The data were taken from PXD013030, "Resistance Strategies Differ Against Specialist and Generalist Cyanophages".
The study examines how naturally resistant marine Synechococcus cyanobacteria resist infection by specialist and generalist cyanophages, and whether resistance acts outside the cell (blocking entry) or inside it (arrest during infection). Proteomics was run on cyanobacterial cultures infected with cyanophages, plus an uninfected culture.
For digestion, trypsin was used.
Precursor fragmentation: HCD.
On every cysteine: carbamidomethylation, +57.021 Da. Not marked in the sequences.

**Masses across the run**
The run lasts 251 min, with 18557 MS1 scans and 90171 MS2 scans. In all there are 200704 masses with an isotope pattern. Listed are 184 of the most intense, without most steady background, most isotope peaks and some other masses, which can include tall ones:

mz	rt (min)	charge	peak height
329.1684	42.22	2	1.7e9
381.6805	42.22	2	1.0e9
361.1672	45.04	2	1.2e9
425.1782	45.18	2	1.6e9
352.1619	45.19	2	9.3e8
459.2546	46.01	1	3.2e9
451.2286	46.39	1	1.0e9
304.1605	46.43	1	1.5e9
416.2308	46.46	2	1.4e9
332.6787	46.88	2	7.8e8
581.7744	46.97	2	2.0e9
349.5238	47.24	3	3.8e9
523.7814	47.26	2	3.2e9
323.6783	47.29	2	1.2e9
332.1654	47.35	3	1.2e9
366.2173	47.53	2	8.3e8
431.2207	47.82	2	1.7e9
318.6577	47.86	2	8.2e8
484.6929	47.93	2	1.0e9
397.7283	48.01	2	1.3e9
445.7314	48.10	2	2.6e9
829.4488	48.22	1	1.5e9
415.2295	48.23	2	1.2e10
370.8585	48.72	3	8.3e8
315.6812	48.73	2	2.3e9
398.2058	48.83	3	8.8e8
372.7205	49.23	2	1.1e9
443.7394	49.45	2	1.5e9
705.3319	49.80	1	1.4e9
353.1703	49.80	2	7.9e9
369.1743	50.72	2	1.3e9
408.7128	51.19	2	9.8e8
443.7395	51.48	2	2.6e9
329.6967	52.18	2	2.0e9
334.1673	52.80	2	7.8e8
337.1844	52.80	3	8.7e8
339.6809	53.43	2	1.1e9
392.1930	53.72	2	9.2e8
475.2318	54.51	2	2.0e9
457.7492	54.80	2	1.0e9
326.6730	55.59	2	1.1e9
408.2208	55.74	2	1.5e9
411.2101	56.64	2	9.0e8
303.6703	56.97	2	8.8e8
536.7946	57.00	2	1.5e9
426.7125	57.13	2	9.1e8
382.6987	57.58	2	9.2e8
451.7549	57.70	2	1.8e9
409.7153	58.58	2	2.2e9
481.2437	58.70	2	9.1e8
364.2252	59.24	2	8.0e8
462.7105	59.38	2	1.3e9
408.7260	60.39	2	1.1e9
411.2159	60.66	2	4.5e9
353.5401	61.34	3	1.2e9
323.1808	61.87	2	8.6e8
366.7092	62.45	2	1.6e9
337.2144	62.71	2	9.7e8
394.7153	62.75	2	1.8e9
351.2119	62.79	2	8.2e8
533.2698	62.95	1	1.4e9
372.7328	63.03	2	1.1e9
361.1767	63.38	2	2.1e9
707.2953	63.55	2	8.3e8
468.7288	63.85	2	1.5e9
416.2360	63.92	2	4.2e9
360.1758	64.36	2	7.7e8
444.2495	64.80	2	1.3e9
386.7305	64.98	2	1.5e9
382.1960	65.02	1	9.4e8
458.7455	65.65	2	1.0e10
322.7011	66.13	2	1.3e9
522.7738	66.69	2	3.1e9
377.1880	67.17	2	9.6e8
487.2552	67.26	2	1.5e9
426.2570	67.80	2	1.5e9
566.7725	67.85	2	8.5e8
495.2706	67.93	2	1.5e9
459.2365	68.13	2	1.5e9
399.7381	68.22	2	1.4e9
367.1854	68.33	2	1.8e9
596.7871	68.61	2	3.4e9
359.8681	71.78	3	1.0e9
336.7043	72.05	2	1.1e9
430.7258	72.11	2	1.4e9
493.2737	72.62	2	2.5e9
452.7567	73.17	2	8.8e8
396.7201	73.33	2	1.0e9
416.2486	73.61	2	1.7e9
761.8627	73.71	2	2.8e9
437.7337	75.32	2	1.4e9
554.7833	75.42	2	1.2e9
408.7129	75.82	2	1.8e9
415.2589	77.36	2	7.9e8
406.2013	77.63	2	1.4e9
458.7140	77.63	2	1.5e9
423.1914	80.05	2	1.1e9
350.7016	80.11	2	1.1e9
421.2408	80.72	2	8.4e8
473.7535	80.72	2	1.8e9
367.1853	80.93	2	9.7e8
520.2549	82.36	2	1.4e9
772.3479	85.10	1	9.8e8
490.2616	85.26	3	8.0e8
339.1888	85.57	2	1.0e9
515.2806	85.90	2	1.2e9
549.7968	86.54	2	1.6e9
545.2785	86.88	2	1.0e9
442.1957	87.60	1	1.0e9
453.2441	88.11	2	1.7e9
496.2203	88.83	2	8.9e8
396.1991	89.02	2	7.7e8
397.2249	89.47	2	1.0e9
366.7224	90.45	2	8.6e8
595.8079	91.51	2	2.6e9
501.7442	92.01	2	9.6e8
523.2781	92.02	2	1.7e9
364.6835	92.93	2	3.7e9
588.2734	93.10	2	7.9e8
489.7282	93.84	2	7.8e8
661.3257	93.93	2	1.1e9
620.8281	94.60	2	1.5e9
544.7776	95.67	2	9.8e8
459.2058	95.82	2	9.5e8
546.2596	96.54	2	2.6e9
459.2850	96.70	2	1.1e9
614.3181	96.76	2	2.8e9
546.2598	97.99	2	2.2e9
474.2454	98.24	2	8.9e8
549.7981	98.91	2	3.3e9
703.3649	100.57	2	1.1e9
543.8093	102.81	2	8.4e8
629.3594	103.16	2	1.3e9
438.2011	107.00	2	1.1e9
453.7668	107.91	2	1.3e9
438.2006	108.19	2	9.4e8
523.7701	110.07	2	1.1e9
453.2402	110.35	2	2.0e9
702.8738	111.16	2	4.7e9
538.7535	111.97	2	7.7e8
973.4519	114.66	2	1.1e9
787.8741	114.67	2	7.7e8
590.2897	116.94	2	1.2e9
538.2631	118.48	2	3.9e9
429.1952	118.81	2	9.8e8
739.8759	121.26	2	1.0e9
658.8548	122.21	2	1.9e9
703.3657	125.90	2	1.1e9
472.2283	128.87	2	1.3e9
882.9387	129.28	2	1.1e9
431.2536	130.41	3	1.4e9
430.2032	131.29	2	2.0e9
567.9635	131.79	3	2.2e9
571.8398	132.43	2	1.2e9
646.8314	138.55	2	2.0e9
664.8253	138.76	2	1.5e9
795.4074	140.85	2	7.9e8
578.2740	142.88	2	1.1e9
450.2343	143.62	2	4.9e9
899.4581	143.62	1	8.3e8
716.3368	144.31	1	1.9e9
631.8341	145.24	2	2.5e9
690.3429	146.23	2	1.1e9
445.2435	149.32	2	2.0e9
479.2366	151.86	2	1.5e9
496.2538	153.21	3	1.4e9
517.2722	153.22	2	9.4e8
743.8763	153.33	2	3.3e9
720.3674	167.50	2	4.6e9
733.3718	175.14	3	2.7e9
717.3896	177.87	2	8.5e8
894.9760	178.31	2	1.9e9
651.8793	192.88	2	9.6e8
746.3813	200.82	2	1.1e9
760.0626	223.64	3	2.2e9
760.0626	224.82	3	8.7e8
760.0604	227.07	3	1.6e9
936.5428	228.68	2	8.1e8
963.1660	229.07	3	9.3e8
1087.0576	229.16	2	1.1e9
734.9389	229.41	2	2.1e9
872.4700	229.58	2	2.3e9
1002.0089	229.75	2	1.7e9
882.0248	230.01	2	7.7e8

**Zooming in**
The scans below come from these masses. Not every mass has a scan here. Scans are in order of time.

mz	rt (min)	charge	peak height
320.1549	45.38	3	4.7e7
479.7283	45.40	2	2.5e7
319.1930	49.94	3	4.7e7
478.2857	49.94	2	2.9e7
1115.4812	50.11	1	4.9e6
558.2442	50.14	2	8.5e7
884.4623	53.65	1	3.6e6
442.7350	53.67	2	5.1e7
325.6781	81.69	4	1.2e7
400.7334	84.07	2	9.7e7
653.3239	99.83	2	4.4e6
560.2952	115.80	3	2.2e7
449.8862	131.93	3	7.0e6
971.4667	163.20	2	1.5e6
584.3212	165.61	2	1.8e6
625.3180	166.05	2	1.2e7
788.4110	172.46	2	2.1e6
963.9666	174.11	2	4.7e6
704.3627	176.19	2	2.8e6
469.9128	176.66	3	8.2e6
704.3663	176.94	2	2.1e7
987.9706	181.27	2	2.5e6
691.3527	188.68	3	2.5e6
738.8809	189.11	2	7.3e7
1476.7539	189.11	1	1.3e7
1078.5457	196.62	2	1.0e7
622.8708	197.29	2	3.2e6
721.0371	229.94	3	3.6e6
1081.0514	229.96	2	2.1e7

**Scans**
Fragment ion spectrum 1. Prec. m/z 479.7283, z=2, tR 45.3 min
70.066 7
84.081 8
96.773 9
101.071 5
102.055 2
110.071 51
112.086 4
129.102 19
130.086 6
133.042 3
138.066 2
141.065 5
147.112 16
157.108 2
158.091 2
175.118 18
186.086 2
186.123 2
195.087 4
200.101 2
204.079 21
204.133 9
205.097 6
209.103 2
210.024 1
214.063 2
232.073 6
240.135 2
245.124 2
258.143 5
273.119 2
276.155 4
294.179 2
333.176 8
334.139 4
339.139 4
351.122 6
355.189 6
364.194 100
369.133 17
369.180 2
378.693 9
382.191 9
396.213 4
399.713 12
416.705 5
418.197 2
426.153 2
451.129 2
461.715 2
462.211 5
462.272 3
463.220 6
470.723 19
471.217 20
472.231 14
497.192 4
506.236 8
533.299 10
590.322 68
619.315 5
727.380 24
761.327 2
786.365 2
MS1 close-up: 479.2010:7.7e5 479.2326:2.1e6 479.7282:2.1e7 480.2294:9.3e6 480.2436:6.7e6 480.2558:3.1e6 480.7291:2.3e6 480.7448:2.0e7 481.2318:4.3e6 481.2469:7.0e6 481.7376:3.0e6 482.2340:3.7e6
Leading candidate: CAHGATVSR [99%]
Interpreted peaks: y1 +R 175.12, y5 533.30, y6 +G 590.32, y7 +H 727.38, y7^2 364.19, y8^2 +A 399.71, b2 +CA 232.07, b3 +H 369.13, b4 +G 426.15, b5 +A 497.19, y1-H2O 157.11, y1-NH3 158.09, y2-NH3 245.12, y7-H2O^2 355.19, b2-H2O 214.06, b3-H2O 351.12, a1 133.04, a2 204.08, p-H2O^2 470.72, p-NH3^2 471.22, int(HG) 195.09, int(AH) 209.10, H immonium 110.07, R-NH3 immonium 112.09

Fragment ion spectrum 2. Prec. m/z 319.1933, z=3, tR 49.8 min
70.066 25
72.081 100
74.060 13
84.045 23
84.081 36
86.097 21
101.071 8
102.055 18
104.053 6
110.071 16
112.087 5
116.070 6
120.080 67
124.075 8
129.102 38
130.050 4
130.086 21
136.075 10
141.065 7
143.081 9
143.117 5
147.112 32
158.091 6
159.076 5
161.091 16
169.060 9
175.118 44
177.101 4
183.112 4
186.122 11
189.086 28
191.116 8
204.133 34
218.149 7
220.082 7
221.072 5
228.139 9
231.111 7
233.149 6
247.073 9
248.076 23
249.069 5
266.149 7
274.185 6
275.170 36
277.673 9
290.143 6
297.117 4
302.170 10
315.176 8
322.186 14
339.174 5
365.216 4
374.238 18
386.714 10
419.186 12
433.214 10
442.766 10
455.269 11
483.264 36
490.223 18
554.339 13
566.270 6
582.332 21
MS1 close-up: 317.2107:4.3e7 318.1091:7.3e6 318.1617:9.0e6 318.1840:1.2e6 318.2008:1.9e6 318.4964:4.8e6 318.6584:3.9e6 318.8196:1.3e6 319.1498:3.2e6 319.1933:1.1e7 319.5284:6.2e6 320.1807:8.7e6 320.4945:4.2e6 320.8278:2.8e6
Leading candidate: ASRPAVVAGK [99%]
Interpreted peaks: y1 +K 147.11, y1^2 74.06, y2 +G 204.13, y3 +A 275.17, y4 +V 374.24, y9^2 442.77, b2 +AS 159.08, b3 +R 315.18, b3^2 158.09, b5 +PA 483.26, b6 +V 582.33, y1-H2O 129.10, y1-NH3 130.09, y2-H2O 186.12, b2-H2O 141.07, a5 455.27, a6 554.34, P immonium 70.07, V immonium 72.08, K-NH3 immonium 84.08, R-NH3 immonium 112.09

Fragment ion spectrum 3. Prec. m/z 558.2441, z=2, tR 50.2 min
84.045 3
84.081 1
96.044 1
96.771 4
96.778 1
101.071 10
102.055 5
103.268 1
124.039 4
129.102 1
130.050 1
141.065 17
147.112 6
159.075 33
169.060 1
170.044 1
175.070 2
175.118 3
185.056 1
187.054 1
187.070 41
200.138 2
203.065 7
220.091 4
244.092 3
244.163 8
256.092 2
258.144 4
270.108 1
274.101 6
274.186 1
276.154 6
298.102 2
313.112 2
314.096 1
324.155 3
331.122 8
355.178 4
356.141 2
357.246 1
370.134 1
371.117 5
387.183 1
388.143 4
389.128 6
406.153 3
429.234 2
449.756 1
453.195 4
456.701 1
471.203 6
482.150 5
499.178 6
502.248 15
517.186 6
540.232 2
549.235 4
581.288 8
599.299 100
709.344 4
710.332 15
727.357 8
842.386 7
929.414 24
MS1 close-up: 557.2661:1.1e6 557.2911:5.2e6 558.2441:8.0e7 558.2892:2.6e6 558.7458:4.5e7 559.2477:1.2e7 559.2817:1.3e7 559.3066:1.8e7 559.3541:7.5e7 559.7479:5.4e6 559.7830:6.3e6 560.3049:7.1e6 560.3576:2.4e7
Leading candidate: GESDQPPEEK [99%]
Interpreted peaks: y1 +K 147.11, y2 +E 276.15, y4 +PE 502.25, y5 +P 599.30, y6 +Q 727.36, y7 +D 842.39, y8 +S 929.41, b2 +GE 187.07, b3 +S 274.10, b4 +D 389.13, b5 +Q 517.19, y1-H2O 129.10, y2-H2O 258.14, y3-H2O 387.18, y5-H2O 581.29, y6-H2O 709.34, y6-NH3 710.33, y6-H2O^2 355.18, y8-NH3^2 456.70, b2-H2O 169.06, b3-H2O 256.09, b4-H2O 371.12, b5-H2O 499.18, a2 159.08, p-H2O^2 549.24, int(SD-CO) 175.07, int(SD-H2O) 185.06, int(SD) 203.07, int(DQ) 244.09, int(SDQ-H2O) 313.11, int(PPE) 324.16, int(SDQ) 331.12, int(PEE) 356.14, int(PPEE) 453.20, E-H2O immonium 84.05, K-NH3 immonium 84.08, Q immonium 101.07, E immonium 102.06

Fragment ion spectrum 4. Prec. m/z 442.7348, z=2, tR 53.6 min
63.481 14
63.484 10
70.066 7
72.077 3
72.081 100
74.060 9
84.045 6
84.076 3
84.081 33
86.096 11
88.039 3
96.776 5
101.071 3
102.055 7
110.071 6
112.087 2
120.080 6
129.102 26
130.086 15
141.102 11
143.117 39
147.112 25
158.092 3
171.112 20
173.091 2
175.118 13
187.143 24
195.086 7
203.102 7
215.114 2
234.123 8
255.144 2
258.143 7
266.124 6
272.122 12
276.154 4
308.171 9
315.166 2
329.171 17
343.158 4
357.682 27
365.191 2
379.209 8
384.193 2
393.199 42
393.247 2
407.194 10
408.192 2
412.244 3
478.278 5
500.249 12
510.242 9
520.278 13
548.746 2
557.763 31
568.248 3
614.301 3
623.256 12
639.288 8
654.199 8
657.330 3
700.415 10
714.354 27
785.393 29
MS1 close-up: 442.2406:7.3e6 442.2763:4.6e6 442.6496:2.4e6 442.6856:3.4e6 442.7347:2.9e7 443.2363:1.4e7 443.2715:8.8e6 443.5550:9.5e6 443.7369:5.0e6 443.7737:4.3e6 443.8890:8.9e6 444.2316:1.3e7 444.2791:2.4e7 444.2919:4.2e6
Leading candidate: VAGHLMEK [99%]
Interpreted peaks: y1 +K 147.11, y2 +E 276.15, y3 +M 407.19, y4 +L 520.28, y5 +H 657.33, y5^2 329.17, y6 +G 714.35, y6^2 357.68, y7 +A 785.39, y7^2 393.20, b2 +VA 171.11, b4 +GH 365.19, b5 +L 478.28, y1-H2O 129.10, y1-NH3 130.09, y2-H2O 258.14, y7-H2O^2 384.19, a2 143.12, int(GH) 195.09, int(AGH) 266.12, int(GHL) 308.17, int(AGHL) 379.21, V immonium 72.08, E-H2O immonium 84.05, K-NH3 immonium 84.08, L/I immonium 86.10, E immonium 102.06, H immonium 110.07

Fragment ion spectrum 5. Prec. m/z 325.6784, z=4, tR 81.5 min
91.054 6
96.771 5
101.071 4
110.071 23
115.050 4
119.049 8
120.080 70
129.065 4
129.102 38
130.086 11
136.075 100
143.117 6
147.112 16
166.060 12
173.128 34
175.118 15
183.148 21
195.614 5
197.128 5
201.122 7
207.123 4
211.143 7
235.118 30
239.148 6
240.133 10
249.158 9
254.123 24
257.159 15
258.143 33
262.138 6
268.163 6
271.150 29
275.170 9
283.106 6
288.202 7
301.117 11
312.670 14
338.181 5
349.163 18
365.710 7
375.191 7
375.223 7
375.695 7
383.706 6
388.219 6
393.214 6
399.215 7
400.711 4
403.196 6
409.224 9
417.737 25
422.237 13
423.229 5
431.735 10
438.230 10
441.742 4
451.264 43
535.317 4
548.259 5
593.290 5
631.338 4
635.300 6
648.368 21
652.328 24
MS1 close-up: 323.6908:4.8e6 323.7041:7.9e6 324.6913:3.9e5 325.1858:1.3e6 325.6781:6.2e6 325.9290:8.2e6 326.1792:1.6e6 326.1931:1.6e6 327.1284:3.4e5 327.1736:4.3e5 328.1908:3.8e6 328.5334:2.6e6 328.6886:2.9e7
Leading candidate: NRFPHPIYQK [99%]
Interpreted peaks: y1 +K 147.11, y2 +Q 275.17, y3 +Y 438.23, y5 +PI 648.37, y6^2 +H 393.21, y7^2 +P 441.74, y8^4 +F 258.14, b2 +NR 271.15, b5 +FPH 652.33, b6^2 +P 375.19, b7^2 +I 431.74, y1-H2O 129.10, y1-NH3 130.09, y2-H2O 257.16, y5-NH3 631.34, b2-NH3 254.12, b5-NH3 635.30, int(PI-CO) 183.15, int(PH-CO) 207.12, int(PI) 211.14, int(PH) 235.12, Q immonium 101.07, H immonium 110.07, F immonium 120.08, Y immonium 136.08

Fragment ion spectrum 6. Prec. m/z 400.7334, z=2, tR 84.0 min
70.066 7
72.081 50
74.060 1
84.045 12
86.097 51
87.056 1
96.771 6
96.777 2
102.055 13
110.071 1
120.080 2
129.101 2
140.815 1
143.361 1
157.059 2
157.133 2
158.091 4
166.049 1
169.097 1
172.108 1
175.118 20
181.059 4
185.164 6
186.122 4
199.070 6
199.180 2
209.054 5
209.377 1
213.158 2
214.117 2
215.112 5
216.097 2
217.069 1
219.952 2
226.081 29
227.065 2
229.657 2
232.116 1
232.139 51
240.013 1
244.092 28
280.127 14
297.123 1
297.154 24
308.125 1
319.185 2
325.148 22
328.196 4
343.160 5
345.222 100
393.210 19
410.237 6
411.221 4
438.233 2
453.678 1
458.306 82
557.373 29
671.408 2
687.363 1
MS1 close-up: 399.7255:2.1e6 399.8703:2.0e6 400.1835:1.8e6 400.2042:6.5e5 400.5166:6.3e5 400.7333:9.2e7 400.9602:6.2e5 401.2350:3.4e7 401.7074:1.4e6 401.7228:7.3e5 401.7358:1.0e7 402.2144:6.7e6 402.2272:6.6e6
Leading candidate: ENVIIGR [99%]
Interpreted peaks: y1 +R 175.12, y2 +G 232.14, y3 +I 345.22, y4 +I 458.31, y4^2 229.66, y5 +V 557.37, b2 +EN 244.09, b3 +V 343.16, y1-NH3 158.09, y2-NH3 215.11, y3-NH3 328.20, b2-H2O 226.08, b2-NH3 227.07, b3-H2O 325.15, b4-H2O 438.23, a1 102.06, a2 216.10, int(VI-CO) 185.16, int(NV-CO) 186.12, int(VI) 213.16, int(NV) 214.12, V immonium 72.08, E-H2O immonium 84.05, L/I immonium 86.10, N immonium 87.06

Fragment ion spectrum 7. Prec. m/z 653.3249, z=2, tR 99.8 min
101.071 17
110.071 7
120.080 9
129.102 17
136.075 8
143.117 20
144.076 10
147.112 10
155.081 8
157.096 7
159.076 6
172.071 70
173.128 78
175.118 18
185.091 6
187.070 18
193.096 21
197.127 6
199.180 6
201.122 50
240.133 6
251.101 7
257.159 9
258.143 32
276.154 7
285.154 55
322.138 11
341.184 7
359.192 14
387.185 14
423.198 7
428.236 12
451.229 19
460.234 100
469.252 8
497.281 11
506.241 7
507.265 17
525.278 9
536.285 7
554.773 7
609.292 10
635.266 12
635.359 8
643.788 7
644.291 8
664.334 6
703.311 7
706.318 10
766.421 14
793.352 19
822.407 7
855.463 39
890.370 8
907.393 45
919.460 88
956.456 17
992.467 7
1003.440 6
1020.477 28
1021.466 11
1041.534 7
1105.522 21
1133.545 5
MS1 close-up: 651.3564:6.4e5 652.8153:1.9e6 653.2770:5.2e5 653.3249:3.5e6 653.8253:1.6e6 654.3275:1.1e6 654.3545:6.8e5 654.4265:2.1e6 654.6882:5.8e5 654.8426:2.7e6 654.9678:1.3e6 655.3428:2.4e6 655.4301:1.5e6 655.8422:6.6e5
Leading candidate: SIGEPGTQLTM(ox)R [99%]
Interpreted peaks: y1 +R 175.12, y3 +TM(ox) 423.20, y4 +L 536.29, y5 +Q 664.33, y7 +GT 822.41, y8 +P 919.46, y8^2 460.23, y10 +GE 1105.52, b2 +SI 201.12, b3 +G 258.14, b4 +E 387.19, y8-CH4SO 855.46, y8-CH4SO^2 428.24, y8-H2O^2 451.23, b3-H2O 240.13, a2 173.13, a4 359.19, Q immonium 101.07

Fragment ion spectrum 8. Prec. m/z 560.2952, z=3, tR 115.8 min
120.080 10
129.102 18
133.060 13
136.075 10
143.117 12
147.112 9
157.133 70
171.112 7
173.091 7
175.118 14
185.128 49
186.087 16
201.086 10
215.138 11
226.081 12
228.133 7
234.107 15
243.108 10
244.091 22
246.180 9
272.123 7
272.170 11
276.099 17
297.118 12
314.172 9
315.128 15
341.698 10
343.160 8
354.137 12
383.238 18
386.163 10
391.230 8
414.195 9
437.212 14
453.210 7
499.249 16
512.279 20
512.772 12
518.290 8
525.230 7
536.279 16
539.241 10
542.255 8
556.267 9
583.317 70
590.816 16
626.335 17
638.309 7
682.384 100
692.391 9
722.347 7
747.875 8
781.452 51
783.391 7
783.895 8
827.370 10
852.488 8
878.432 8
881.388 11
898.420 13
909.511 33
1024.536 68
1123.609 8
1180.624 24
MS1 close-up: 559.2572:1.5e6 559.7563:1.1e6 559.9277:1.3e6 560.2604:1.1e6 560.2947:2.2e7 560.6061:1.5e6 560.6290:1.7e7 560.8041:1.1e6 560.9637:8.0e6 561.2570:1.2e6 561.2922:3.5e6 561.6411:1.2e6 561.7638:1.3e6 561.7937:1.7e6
Leading candidate: no confident match

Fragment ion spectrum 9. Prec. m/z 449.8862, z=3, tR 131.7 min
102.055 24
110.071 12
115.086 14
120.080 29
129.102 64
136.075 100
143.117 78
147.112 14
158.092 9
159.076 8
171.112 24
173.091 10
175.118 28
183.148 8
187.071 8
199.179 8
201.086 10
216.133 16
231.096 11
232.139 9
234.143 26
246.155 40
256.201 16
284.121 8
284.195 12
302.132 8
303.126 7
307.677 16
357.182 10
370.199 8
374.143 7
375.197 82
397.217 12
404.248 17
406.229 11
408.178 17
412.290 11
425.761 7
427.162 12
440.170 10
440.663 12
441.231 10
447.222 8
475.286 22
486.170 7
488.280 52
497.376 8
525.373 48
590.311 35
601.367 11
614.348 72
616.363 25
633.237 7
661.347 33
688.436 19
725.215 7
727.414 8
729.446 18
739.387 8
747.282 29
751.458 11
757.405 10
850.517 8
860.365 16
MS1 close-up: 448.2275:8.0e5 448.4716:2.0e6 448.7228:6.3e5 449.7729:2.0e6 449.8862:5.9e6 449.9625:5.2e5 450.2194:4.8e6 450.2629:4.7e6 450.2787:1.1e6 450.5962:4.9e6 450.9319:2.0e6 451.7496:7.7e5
Leading candidate: CSHTFNLLEAR [99%]
Interpreted peaks: y1 +R 175.12, y2 +A 246.16, y3 +E 375.20, y4 +L 488.28, y5 +L 601.37, b4 486.17, b5 +F 633.24, b6 +N 747.28, b6^2 374.14, b7 +L 860.37, y1-NH3 158.09, y3-H2O 357.18, E immonium 102.06, H immonium 110.07, F immonium 120.08

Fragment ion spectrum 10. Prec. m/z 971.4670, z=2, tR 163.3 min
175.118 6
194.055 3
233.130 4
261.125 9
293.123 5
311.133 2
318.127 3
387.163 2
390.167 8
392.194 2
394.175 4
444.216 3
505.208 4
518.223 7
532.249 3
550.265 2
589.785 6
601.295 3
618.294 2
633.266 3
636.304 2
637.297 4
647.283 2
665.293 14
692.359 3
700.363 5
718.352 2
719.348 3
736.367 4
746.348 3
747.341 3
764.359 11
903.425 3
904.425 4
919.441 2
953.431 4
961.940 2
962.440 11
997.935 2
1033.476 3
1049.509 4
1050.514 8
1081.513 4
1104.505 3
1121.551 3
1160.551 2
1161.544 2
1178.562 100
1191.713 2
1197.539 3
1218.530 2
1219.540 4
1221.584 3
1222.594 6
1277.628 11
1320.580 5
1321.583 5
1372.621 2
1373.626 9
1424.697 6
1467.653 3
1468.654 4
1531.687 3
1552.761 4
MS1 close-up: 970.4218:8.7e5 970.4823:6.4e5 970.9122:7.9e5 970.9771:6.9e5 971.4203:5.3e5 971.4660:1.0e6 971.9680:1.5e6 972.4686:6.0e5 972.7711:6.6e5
Leading candidate: M(ox)LEQFVPPYESTVTER [99%]
Interpreted peaks: y1 +R 175.12, y6 692.36, y9 +PYE 1081.51, y10 +P 1178.56, y10^2 589.79, y11 +V 1277.63, y12 +F 1424.70, y13 +Q 1552.76, b2 +M(ox)L 261.13, b3 +E 390.17, b4 +Q 518.22, b5 +F 665.29, b6 +V 764.36, y9-H2O^2 532.25, y10-H2O 1160.55, y10-NH3 1161.54, b5-CH4SO 601.30, b5-H2O 647.28, b6-CH4SO 700.36, b6-H2O 746.35, b6-NH3 747.34, b9-NH3 1104.51, b11-NH3 1320.58, a2 233.13, a5 637.30, a6 736.37, int(EST) 318.13, b11-NH3 13C 1321.58

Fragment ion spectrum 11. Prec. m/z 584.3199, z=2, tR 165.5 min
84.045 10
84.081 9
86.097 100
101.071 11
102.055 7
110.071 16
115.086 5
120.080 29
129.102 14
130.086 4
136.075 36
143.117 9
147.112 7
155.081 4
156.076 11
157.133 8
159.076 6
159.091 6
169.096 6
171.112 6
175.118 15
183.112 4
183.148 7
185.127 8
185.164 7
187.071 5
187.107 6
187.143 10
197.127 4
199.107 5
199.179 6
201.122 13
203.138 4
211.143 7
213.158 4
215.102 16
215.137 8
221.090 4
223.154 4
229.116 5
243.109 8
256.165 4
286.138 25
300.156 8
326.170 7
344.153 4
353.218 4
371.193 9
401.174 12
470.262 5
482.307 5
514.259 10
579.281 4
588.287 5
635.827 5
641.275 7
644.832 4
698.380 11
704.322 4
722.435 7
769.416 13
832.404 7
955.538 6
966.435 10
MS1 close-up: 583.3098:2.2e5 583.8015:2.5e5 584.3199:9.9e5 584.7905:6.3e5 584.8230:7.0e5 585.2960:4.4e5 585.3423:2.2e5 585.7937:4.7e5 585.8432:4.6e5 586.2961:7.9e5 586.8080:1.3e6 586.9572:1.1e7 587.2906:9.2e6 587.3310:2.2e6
Leading candidate: VDALAIAIGTSH [99%]
Interpreted peaks: y1 +H 156.08, y2 +S 243.11, y3 +T 344.15, y4 +G 401.17, y5 +I 514.26, y7 +IA 698.38, y8 +A 769.42, b2 +VD 215.10, b3 +A 286.14, b5 +LA 470.26, a2 187.11, int(ALA) 256.17, int(DAL) 300.16, int(DALA) 371.19, L/I immonium 86.10, H immonium 110.07

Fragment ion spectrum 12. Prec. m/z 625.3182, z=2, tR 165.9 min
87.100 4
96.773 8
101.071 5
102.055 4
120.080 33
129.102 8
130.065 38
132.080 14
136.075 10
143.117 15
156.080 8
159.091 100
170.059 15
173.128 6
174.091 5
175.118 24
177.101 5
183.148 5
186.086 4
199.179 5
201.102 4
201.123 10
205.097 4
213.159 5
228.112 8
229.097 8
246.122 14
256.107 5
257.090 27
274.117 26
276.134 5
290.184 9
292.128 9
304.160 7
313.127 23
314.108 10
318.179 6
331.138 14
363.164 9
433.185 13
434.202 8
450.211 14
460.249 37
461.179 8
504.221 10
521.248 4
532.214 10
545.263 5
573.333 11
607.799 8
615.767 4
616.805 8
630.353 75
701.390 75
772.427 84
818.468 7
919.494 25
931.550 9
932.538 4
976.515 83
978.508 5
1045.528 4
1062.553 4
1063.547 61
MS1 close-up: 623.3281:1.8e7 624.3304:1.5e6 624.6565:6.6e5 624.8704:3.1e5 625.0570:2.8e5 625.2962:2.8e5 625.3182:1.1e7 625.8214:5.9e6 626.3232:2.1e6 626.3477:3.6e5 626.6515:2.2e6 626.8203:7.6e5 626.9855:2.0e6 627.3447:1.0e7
Leading candidate: WSGFAAGLGVER [99%]
Interpreted peaks: y1 +R 175.12, y2 +E 304.16, y4 +GV 460.25, y5 +L 573.33, y6 +G 630.35, y7 +A 701.39, y8 +A 772.43, y9 +F 919.49, y10 +G 976.52, y11 +S 1063.55, b2 +WS 274.12, b3 +G 331.14, y11-H2O 1045.53, b2-H2O 256.11, b3-H2O 313.13, a2 246.12, p-NH3^2 616.81, int(GF-CO) 177.10, int(GF) 205.10, int(GFA) 276.13, int(SGF) 292.13, int(SGFA) 363.16, E immonium 102.06, F immonium 120.08, W immonium 159.09

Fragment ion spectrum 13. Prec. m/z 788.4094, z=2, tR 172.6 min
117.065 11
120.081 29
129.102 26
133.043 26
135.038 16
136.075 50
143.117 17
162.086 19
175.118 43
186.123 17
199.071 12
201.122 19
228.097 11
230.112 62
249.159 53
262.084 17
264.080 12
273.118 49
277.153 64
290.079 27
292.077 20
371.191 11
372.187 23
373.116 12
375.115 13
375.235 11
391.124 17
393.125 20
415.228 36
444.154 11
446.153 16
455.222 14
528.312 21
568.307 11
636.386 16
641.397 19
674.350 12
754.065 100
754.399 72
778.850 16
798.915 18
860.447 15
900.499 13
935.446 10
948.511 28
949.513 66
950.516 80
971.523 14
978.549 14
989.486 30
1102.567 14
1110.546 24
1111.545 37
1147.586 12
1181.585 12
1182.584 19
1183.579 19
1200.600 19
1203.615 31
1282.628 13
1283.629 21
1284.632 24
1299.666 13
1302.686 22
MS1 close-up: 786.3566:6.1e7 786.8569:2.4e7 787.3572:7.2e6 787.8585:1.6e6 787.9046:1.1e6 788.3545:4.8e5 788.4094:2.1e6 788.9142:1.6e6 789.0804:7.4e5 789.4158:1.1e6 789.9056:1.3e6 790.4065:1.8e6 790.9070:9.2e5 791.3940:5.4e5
Leading candidate: YLVNDACVLLGKPN [99%]
Interpreted peaks: y2 +PN 230.11, y4 +GK 415.23, y5 +L 528.31, y6 +L 641.40, y8 +CV 900.50, y9 +A 971.52, y11 +ND 1200.60, y12 +V 1299.67, b2 +YL 277.15, y11-H2O 1182.58, y11-NH3 1183.58, a2 249.16, C(cam) immonium 133.04, Y immonium 136.08

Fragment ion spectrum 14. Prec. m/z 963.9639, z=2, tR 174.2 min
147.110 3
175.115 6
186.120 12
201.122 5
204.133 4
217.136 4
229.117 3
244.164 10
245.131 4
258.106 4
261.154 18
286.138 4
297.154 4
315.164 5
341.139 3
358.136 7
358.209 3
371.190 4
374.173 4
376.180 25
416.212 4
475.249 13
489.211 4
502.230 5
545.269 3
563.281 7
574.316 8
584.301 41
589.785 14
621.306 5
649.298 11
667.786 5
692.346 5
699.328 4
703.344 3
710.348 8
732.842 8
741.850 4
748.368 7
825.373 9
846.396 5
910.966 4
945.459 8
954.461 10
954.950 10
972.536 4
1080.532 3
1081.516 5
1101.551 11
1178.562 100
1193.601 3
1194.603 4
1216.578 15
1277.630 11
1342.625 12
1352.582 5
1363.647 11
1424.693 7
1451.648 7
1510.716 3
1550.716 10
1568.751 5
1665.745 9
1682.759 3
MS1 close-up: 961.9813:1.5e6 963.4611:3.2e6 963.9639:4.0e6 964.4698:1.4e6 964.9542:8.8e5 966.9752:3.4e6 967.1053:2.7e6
Leading candidate: MLEQFVPPYESTVTER picked at isotope +1 [90%]
Interpreted peaks: y1 +R 175.12, y9 1081.52, y10 +P 1178.56, y10^2 589.79, y11 +V 1277.63, y12 +F 1424.69, b2 +ML 245.13, b3 +E 374.17, b4 +Q 502.23, b5 +F 649.30, b6 +V 748.37, a2 217.14, a5 621.31, p-H2O^2 954.46, p-NH3^2 954.95, int(LEQ) 371.19

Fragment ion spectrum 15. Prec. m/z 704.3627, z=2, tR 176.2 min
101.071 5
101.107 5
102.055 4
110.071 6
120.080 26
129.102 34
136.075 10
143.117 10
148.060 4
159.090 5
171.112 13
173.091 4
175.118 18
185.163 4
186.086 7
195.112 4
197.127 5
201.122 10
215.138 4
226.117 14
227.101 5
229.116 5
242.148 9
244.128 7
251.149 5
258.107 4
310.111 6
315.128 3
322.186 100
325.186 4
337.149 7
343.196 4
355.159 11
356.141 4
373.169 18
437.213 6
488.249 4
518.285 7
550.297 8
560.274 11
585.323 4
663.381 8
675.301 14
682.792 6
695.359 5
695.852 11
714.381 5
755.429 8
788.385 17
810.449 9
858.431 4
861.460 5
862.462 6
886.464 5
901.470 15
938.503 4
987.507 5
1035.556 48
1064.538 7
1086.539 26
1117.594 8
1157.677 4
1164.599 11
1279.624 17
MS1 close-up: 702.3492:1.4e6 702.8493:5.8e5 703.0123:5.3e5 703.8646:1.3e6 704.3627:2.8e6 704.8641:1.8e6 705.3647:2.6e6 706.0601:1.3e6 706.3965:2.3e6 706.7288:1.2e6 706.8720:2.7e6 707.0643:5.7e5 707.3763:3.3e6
Leading candidate: KN(deam)EPQFLLDFR [99%]
Interpreted peaks: y1 +R 175.12, y2 +F 322.19, y3 +D 437.21, y4 +L 550.30, y5 +L 663.38, y6 +F 810.45, y7 +Q 938.50, y8 +P 1035.56, y8^2 518.29, y9 +E 1164.60, y10 +N(deam) 1279.62, b2 +KN(deam) 244.13, b3 +E 373.17, b7 858.43, b9 +LD 1086.54, b2-H2O 226.12, b2-NH3 227.10, b3-H2O 355.16, b3-NH3 356.14, a1 101.11, p-H2O^2 695.36, p-NH3^2 695.85, int(LD-CO) 201.12, int(LD) 229.12, int(PQFLLD) 714.38, Q immonium 101.07, E immonium 102.06, F immonium 120.08

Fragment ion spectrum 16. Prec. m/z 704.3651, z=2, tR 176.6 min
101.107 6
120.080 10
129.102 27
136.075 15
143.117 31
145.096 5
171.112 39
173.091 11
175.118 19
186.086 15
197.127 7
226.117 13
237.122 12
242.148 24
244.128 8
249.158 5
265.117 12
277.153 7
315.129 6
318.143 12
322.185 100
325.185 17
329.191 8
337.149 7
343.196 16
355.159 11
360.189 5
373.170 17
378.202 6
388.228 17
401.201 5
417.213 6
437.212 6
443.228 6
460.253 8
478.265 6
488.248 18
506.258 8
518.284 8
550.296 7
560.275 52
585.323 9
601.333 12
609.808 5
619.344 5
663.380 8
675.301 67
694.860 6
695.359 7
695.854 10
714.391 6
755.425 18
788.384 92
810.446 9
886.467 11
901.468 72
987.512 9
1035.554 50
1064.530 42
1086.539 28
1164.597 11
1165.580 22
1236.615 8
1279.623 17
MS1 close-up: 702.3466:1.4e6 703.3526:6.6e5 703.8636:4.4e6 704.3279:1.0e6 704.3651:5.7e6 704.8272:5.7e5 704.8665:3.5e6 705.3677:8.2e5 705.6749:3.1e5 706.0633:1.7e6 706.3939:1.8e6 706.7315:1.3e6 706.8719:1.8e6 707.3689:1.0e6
The same precursor as scan 15 and at about the same time. The peaks in common include that scan's y3, y4, y5, y6, y8, y8^2, y9 and y10.
Leading candidate: KN(deam)EPQFLLDFR [99%]
Interpreted peaks: y1 +R 175.12, y2 +F 322.19, y3 +D 437.21, y4 +L 550.30, y5 +L 663.38, y6 +F 810.45, y8 +PQ 1035.55, y8^2 518.28, y9 +E 1164.60, y10 +N(deam) 1279.62, b2 +KN(deam) 244.13, b3 +E 373.17, b9 1086.54, b2-H2O 226.12, b3-H2O 355.16, a1 101.11, p-H2O^2 695.36, p-NH3^2 695.85, F immonium 120.08

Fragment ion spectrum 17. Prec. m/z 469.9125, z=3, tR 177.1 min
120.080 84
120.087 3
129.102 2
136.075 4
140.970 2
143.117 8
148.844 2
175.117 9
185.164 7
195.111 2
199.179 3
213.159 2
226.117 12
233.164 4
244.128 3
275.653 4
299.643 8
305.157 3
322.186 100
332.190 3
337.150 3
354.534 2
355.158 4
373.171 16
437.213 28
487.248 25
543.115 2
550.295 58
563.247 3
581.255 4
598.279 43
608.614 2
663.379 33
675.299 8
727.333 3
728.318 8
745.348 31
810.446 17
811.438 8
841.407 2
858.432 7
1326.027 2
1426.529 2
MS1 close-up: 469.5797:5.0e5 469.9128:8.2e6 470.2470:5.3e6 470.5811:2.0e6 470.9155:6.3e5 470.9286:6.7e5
Same neutral mass as scan 16, in a different charge state. The peaks in common include that scan's b2, b3, y1, y2, y3, y4, y5 and y6.
Leading candidate: KN(deam)EPQFLLDFR [99%]
Interpreted peaks: y1 +R 175.12, y2 +F 322.19, y3 +D 437.21, y4 +L 550.30, y4^2 275.65, y5 +L 663.38, y5^2 332.19, y6 +F 810.45, b2 +KN(deam) 244.13, b3 +E 373.17, b5 +PQ 598.28, b5^2 299.64, b6 +F 745.35, b7 +L 858.43, y2-NH3 305.16, b2-H2O 226.12, b3-H2O 355.16, b5-NH3 581.26, b6-H2O 727.33, b6-NH3 728.32, b7-NH3 841.41, F immonium 120.08

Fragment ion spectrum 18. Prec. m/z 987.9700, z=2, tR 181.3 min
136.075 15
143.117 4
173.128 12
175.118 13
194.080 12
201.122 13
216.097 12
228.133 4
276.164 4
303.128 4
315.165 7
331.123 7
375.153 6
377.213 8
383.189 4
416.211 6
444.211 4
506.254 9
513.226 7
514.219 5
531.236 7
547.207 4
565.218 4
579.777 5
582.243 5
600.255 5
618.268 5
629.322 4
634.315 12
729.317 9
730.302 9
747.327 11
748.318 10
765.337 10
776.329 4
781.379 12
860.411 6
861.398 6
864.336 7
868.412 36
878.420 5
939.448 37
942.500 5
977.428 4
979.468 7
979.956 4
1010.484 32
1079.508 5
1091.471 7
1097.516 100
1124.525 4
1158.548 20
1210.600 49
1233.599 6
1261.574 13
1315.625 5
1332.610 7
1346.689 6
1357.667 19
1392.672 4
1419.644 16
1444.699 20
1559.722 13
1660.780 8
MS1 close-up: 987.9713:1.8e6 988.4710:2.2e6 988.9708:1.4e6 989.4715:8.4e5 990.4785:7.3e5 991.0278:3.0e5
Leading candidate: SLNTDSFISAASFQETTR [99%]
Interpreted peaks: y1 +R 175.12, y2 +T 276.16, y3 +T 377.21, y4 +E 506.25, y5 +Q 634.32, y6 +F 781.38, y7 +S 868.41, y8 +A 939.45, y9 +A 1010.48, y10 +S 1097.52, y11 +I 1210.60, y12 +F 1357.67, y13 +S 1444.70, y14 +D 1559.72, y15 +T 1660.78, b2 +SL 201.12, b3 +N 315.17, b4 +T 416.21, b5 +D 531.24, b6 +S 618.27, b7 +F 765.34, b8 +I 878.42, y10-H2O 1079.51, b5-H2O 513.23, b6-H2O 600.26, b7-H2O 747.33, b7-NH3 748.32, b8-H2O 860.41, b8-NH3 861.40, a2 173.13, int(NT) 216.10, int(LN) 228.13, int(NTD) 331.12

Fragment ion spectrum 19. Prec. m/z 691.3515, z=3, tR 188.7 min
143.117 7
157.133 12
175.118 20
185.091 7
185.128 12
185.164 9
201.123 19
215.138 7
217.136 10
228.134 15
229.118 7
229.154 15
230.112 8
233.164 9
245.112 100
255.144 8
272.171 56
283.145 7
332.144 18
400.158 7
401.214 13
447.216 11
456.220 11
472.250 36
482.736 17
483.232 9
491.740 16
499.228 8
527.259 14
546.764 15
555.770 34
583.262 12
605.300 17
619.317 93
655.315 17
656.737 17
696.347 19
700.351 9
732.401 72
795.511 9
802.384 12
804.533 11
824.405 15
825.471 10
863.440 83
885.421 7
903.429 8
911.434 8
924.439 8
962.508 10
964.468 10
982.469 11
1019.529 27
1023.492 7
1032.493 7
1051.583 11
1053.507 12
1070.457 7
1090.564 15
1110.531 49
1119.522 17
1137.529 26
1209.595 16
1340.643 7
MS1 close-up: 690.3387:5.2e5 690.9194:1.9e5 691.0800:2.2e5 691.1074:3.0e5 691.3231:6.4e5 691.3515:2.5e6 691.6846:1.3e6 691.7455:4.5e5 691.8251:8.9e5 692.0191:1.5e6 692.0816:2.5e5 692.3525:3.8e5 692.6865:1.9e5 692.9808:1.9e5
Leading candidate: TCAHLIQSAAGVMIFAEPR [99%]
Interpreted peaks: y1 +R 175.12, y2 +P 272.17, y3 +E 401.21, y4 +A 472.25, y5 +F 619.32, y6 +I 732.40, y7 +M 863.44, y8 +V 962.51, y9 +G 1019.53, y10 +A 1090.56, b5 583.26, b6 +I 696.35, b7 +Q 824.41, b8 +S 911.43, b8^2 456.22, b9 +A 982.47, b9^2 491.74, b10 +A 1053.51, b10^2 527.26, b11 +G 1110.53, b11^2 555.77, b12 +V 1209.60, b12^2 605.30, b13 +M 1340.64, y2-NH3 255.14, b8-H2O^2 447.22, b9-H2O 964.47, b9-H2O^2 482.74, b9-NH3^2 483.23, b11-H2O^2 546.76, int(AGV) 228.13, int(SAA) 230.11

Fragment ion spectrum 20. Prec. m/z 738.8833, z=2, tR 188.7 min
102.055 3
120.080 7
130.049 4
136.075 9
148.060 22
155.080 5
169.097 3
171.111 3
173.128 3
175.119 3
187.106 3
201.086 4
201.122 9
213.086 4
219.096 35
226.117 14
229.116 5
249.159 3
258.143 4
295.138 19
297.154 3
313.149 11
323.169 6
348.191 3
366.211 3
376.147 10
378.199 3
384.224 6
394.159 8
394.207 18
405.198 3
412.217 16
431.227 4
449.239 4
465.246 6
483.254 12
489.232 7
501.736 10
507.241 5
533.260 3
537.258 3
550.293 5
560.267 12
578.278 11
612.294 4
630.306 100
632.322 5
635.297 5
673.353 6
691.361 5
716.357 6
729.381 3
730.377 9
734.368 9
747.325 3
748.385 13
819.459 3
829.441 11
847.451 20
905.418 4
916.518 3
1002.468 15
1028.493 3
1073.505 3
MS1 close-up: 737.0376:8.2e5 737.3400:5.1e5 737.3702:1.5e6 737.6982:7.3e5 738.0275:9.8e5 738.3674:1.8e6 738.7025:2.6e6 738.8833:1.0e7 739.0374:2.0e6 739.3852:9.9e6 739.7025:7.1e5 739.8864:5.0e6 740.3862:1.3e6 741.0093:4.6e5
Leading candidate: ETYLALGVPGASVAE [99%]
Interpreted peaks: y1 +E 148.06, y2 +A 219.10, y4 +SV 405.20, y6 +GA 533.26, y7 +P 630.31, y8 +V 729.38, b3 +ETY 394.16, b4 +L 507.24, b5 +A 578.28, b6 +L 691.36, b7 +G 748.39, b8 +V 847.45, y1-H2O 130.05, y2-H2O 201.09, y7-H2O 612.29, b2-H2O 213.09, b3-H2O 376.15, b4-H2O 489.23, b5-H2O 560.27, b6-H2O 673.35, b8-H2O 829.44, a1 102.06, a8 819.46, int(PG) 155.08, int(SV-H2O) 169.10, int(LG) 171.11, int(SV) 187.11, int(PGA) 226.12, int(ASV) 258.14, int(PGAS) 313.15, int(YLA) 348.19, int(TYL) 378.20, int(PGASV) 412.22, int(TYLA) 449.24, int(PGASVA) 483.25, Y immonium 136.08

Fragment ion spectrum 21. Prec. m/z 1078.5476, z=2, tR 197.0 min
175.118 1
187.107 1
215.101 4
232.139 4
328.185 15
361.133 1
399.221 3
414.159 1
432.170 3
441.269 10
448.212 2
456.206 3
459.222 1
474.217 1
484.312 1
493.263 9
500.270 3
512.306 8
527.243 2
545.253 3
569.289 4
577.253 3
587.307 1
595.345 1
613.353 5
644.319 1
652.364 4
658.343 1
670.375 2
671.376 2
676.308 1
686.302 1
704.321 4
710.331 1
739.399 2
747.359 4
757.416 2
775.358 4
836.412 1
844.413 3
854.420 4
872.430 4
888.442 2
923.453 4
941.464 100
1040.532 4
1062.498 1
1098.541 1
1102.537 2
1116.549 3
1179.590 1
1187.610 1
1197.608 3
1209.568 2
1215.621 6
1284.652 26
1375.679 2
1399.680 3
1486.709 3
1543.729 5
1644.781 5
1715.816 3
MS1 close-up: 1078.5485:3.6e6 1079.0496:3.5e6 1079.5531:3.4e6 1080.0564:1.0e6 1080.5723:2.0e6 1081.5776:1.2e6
Leading candidate: DVILATGSDPFVPPGIETDGR [99%]
Interpreted peaks: y1 +R 175.12, y2 +G 232.14, y4 +TD 448.21, y5 +E 577.25, y7 +GI 747.36, y8 +P 844.41, y9 +P 941.46, y10 +V 1040.53, y11 +F 1187.61, y12 +P 1284.65, y13 +D 1399.68, y14 +S 1486.71, y15 +G 1543.73, y16 +T 1644.78, y17 +A 1715.82, b2 +DV 215.10, b3 +I 328.19, b4 +L 441.27, b5 +A 512.31, b6 +T 613.35, b7 +G 670.38, b9 +SD 872.43, b11 +PF 1116.55, b12 +V 1215.62, y9-H2O 923.45, b6-H2O 595.35, b7-H2O 652.36, b8-H2O 739.40, b9-H2O 854.42, b11-H2O 1098.54, b12-H2O 1197.61, a2 187.11, a5 484.31, int(TGSD) 361.13, int(DPFV) 459.22

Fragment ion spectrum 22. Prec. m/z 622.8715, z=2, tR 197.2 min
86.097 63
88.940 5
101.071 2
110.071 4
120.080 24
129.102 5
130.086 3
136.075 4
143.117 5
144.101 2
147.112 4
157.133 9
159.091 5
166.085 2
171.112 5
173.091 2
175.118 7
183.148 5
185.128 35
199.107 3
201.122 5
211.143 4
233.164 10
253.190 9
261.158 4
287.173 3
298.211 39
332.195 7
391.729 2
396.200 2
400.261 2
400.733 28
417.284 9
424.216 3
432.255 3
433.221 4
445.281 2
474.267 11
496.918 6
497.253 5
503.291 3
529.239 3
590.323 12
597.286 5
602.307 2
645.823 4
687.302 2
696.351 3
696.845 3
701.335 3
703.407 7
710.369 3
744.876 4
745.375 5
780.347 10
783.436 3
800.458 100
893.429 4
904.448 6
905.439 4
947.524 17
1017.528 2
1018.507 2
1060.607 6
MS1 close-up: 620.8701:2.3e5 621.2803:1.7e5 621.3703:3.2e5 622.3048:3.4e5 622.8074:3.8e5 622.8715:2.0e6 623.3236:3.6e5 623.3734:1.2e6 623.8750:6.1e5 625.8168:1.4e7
Leading candidate: IALFPLSAGSIR [70%] or LALFPLSAGSIR [30%]
Interpreted peaks, taking the likeliest candidate: y1 +R 175.12, y4 +GSI 432.26, y5 +A 503.29, y6 +S 590.32, y7 +L 703.41, y8 +P 800.46, y8^2 400.73, y9 +F 947.52, y9^2 474.27, y10 +L 1060.61, b2 +IA 185.13, b3 +L 298.21, b4 +F 445.28, y8-NH3 783.44, y8-H2O^2 391.73, a2 157.13, a4 417.28, int(PL-CO) 183.15, int(LS) 201.12, int(PL) 211.14, int(LF-CO) 233.16, int(LF) 261.16, int(ALF) 332.20, L/I immonium 86.10, F immonium 120.08

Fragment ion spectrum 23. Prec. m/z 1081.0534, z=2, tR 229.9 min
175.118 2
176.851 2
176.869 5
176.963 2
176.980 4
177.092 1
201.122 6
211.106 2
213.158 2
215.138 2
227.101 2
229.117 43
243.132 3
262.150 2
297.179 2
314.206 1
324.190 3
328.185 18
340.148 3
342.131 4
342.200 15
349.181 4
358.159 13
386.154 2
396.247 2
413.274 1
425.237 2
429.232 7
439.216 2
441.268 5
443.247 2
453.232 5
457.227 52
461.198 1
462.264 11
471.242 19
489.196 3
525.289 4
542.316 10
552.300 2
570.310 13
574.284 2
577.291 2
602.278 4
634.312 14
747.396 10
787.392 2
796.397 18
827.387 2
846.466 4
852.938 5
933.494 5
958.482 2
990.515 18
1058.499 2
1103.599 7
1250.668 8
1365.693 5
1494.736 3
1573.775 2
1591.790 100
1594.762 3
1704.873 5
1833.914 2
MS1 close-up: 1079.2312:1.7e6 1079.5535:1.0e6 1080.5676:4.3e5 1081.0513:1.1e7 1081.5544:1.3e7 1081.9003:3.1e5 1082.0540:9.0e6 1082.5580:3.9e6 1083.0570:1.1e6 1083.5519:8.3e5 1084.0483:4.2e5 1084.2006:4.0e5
Leading candidate: VEVEIPEDFLGSVIGDLSSR [99%]
Interpreted peaks: y1 +R 175.12, y2 +S 262.15, y3 +S 349.18, y4 +L 462.26, y5 +D 577.29, y6 +G 634.31, y7 +I 747.40, y8 +V 846.47, y9 +S 933.49, y10 +G 990.52, y11 +L 1103.60, y11^2 552.30, y12 +F 1250.67, y13 +D 1365.69, y14 +E 1494.74, y15 +P 1591.79, y16 +I 1704.87, y16^2 852.94, y17 +E 1833.91, b2 +VE 229.12, b3 +V 328.19, b4 +E 457.23, b5 +I 570.31, b7 +PE 796.40, b9 +DF 1058.50, y15-H2O 1573.78, y15-H2O^2 787.39, y18-NH3^2 958.48, b2-H2O 211.11, b4-H2O 439.22, a2 201.12, a4 429.23, a5 542.32, int(VI) 213.16, int(EI-CO) 215.14, int(PE) 227.10, int(EI) 243.13, int(VEI-H2O) 324.19, int(EVE-H2O) 340.15, int(PED) 342.13, int(VEI) 342.20, int(EVE) 358.16, int(EVEI) 471.24, int(PEDF) 489.20, int(PEDFL) 602.28

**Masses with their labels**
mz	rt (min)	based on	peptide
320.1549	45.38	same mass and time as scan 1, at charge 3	CAHGATVSR
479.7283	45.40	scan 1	CAHGATVSR
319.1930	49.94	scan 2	ASRPAVVAGK
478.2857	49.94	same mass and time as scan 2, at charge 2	ASRPAVVAGK
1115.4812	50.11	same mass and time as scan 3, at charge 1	GESDQPPEEK
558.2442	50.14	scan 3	GESDQPPEEK
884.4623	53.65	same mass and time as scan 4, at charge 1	VAGHLMEK
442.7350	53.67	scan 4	VAGHLMEK
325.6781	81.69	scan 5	NRFPHPIYQK
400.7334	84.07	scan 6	ENVIIGR
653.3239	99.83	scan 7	SIGEPGTQLTM(ox)R
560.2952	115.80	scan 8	unlabelled
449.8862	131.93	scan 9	CSHTFNLLEAR
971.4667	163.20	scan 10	M(ox)LEQFVPPYESTVTER
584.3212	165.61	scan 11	VDALAIAIGTSH
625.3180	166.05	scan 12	WSGFAAGLGVER
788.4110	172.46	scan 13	YLVNDACVLLGKPN
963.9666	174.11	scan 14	MLEQFVPPYESTVTER picked at isotope +1
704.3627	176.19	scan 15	KN(deam)EPQFLLDFR
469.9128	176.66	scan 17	KN(deam)EPQFLLDFR
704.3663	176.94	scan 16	KN(deam)EPQFLLDFR
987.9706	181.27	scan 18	SLNTDSFISAASFQETTR
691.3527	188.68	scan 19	TCAHLIQSAAGVMIFAEPR
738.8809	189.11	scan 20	ETYLALGVPGASVAE
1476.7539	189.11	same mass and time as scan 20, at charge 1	ETYLALGVPGASVAE
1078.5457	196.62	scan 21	DVILATGSDPFVPPGIETDGR
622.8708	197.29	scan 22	IALFPLSAGSIR (I or L uncertain)
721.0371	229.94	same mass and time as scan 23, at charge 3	VEVEIPEDFLGSVIGDLSSR
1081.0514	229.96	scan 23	VEVEIPEDFLGSVIGDLSSR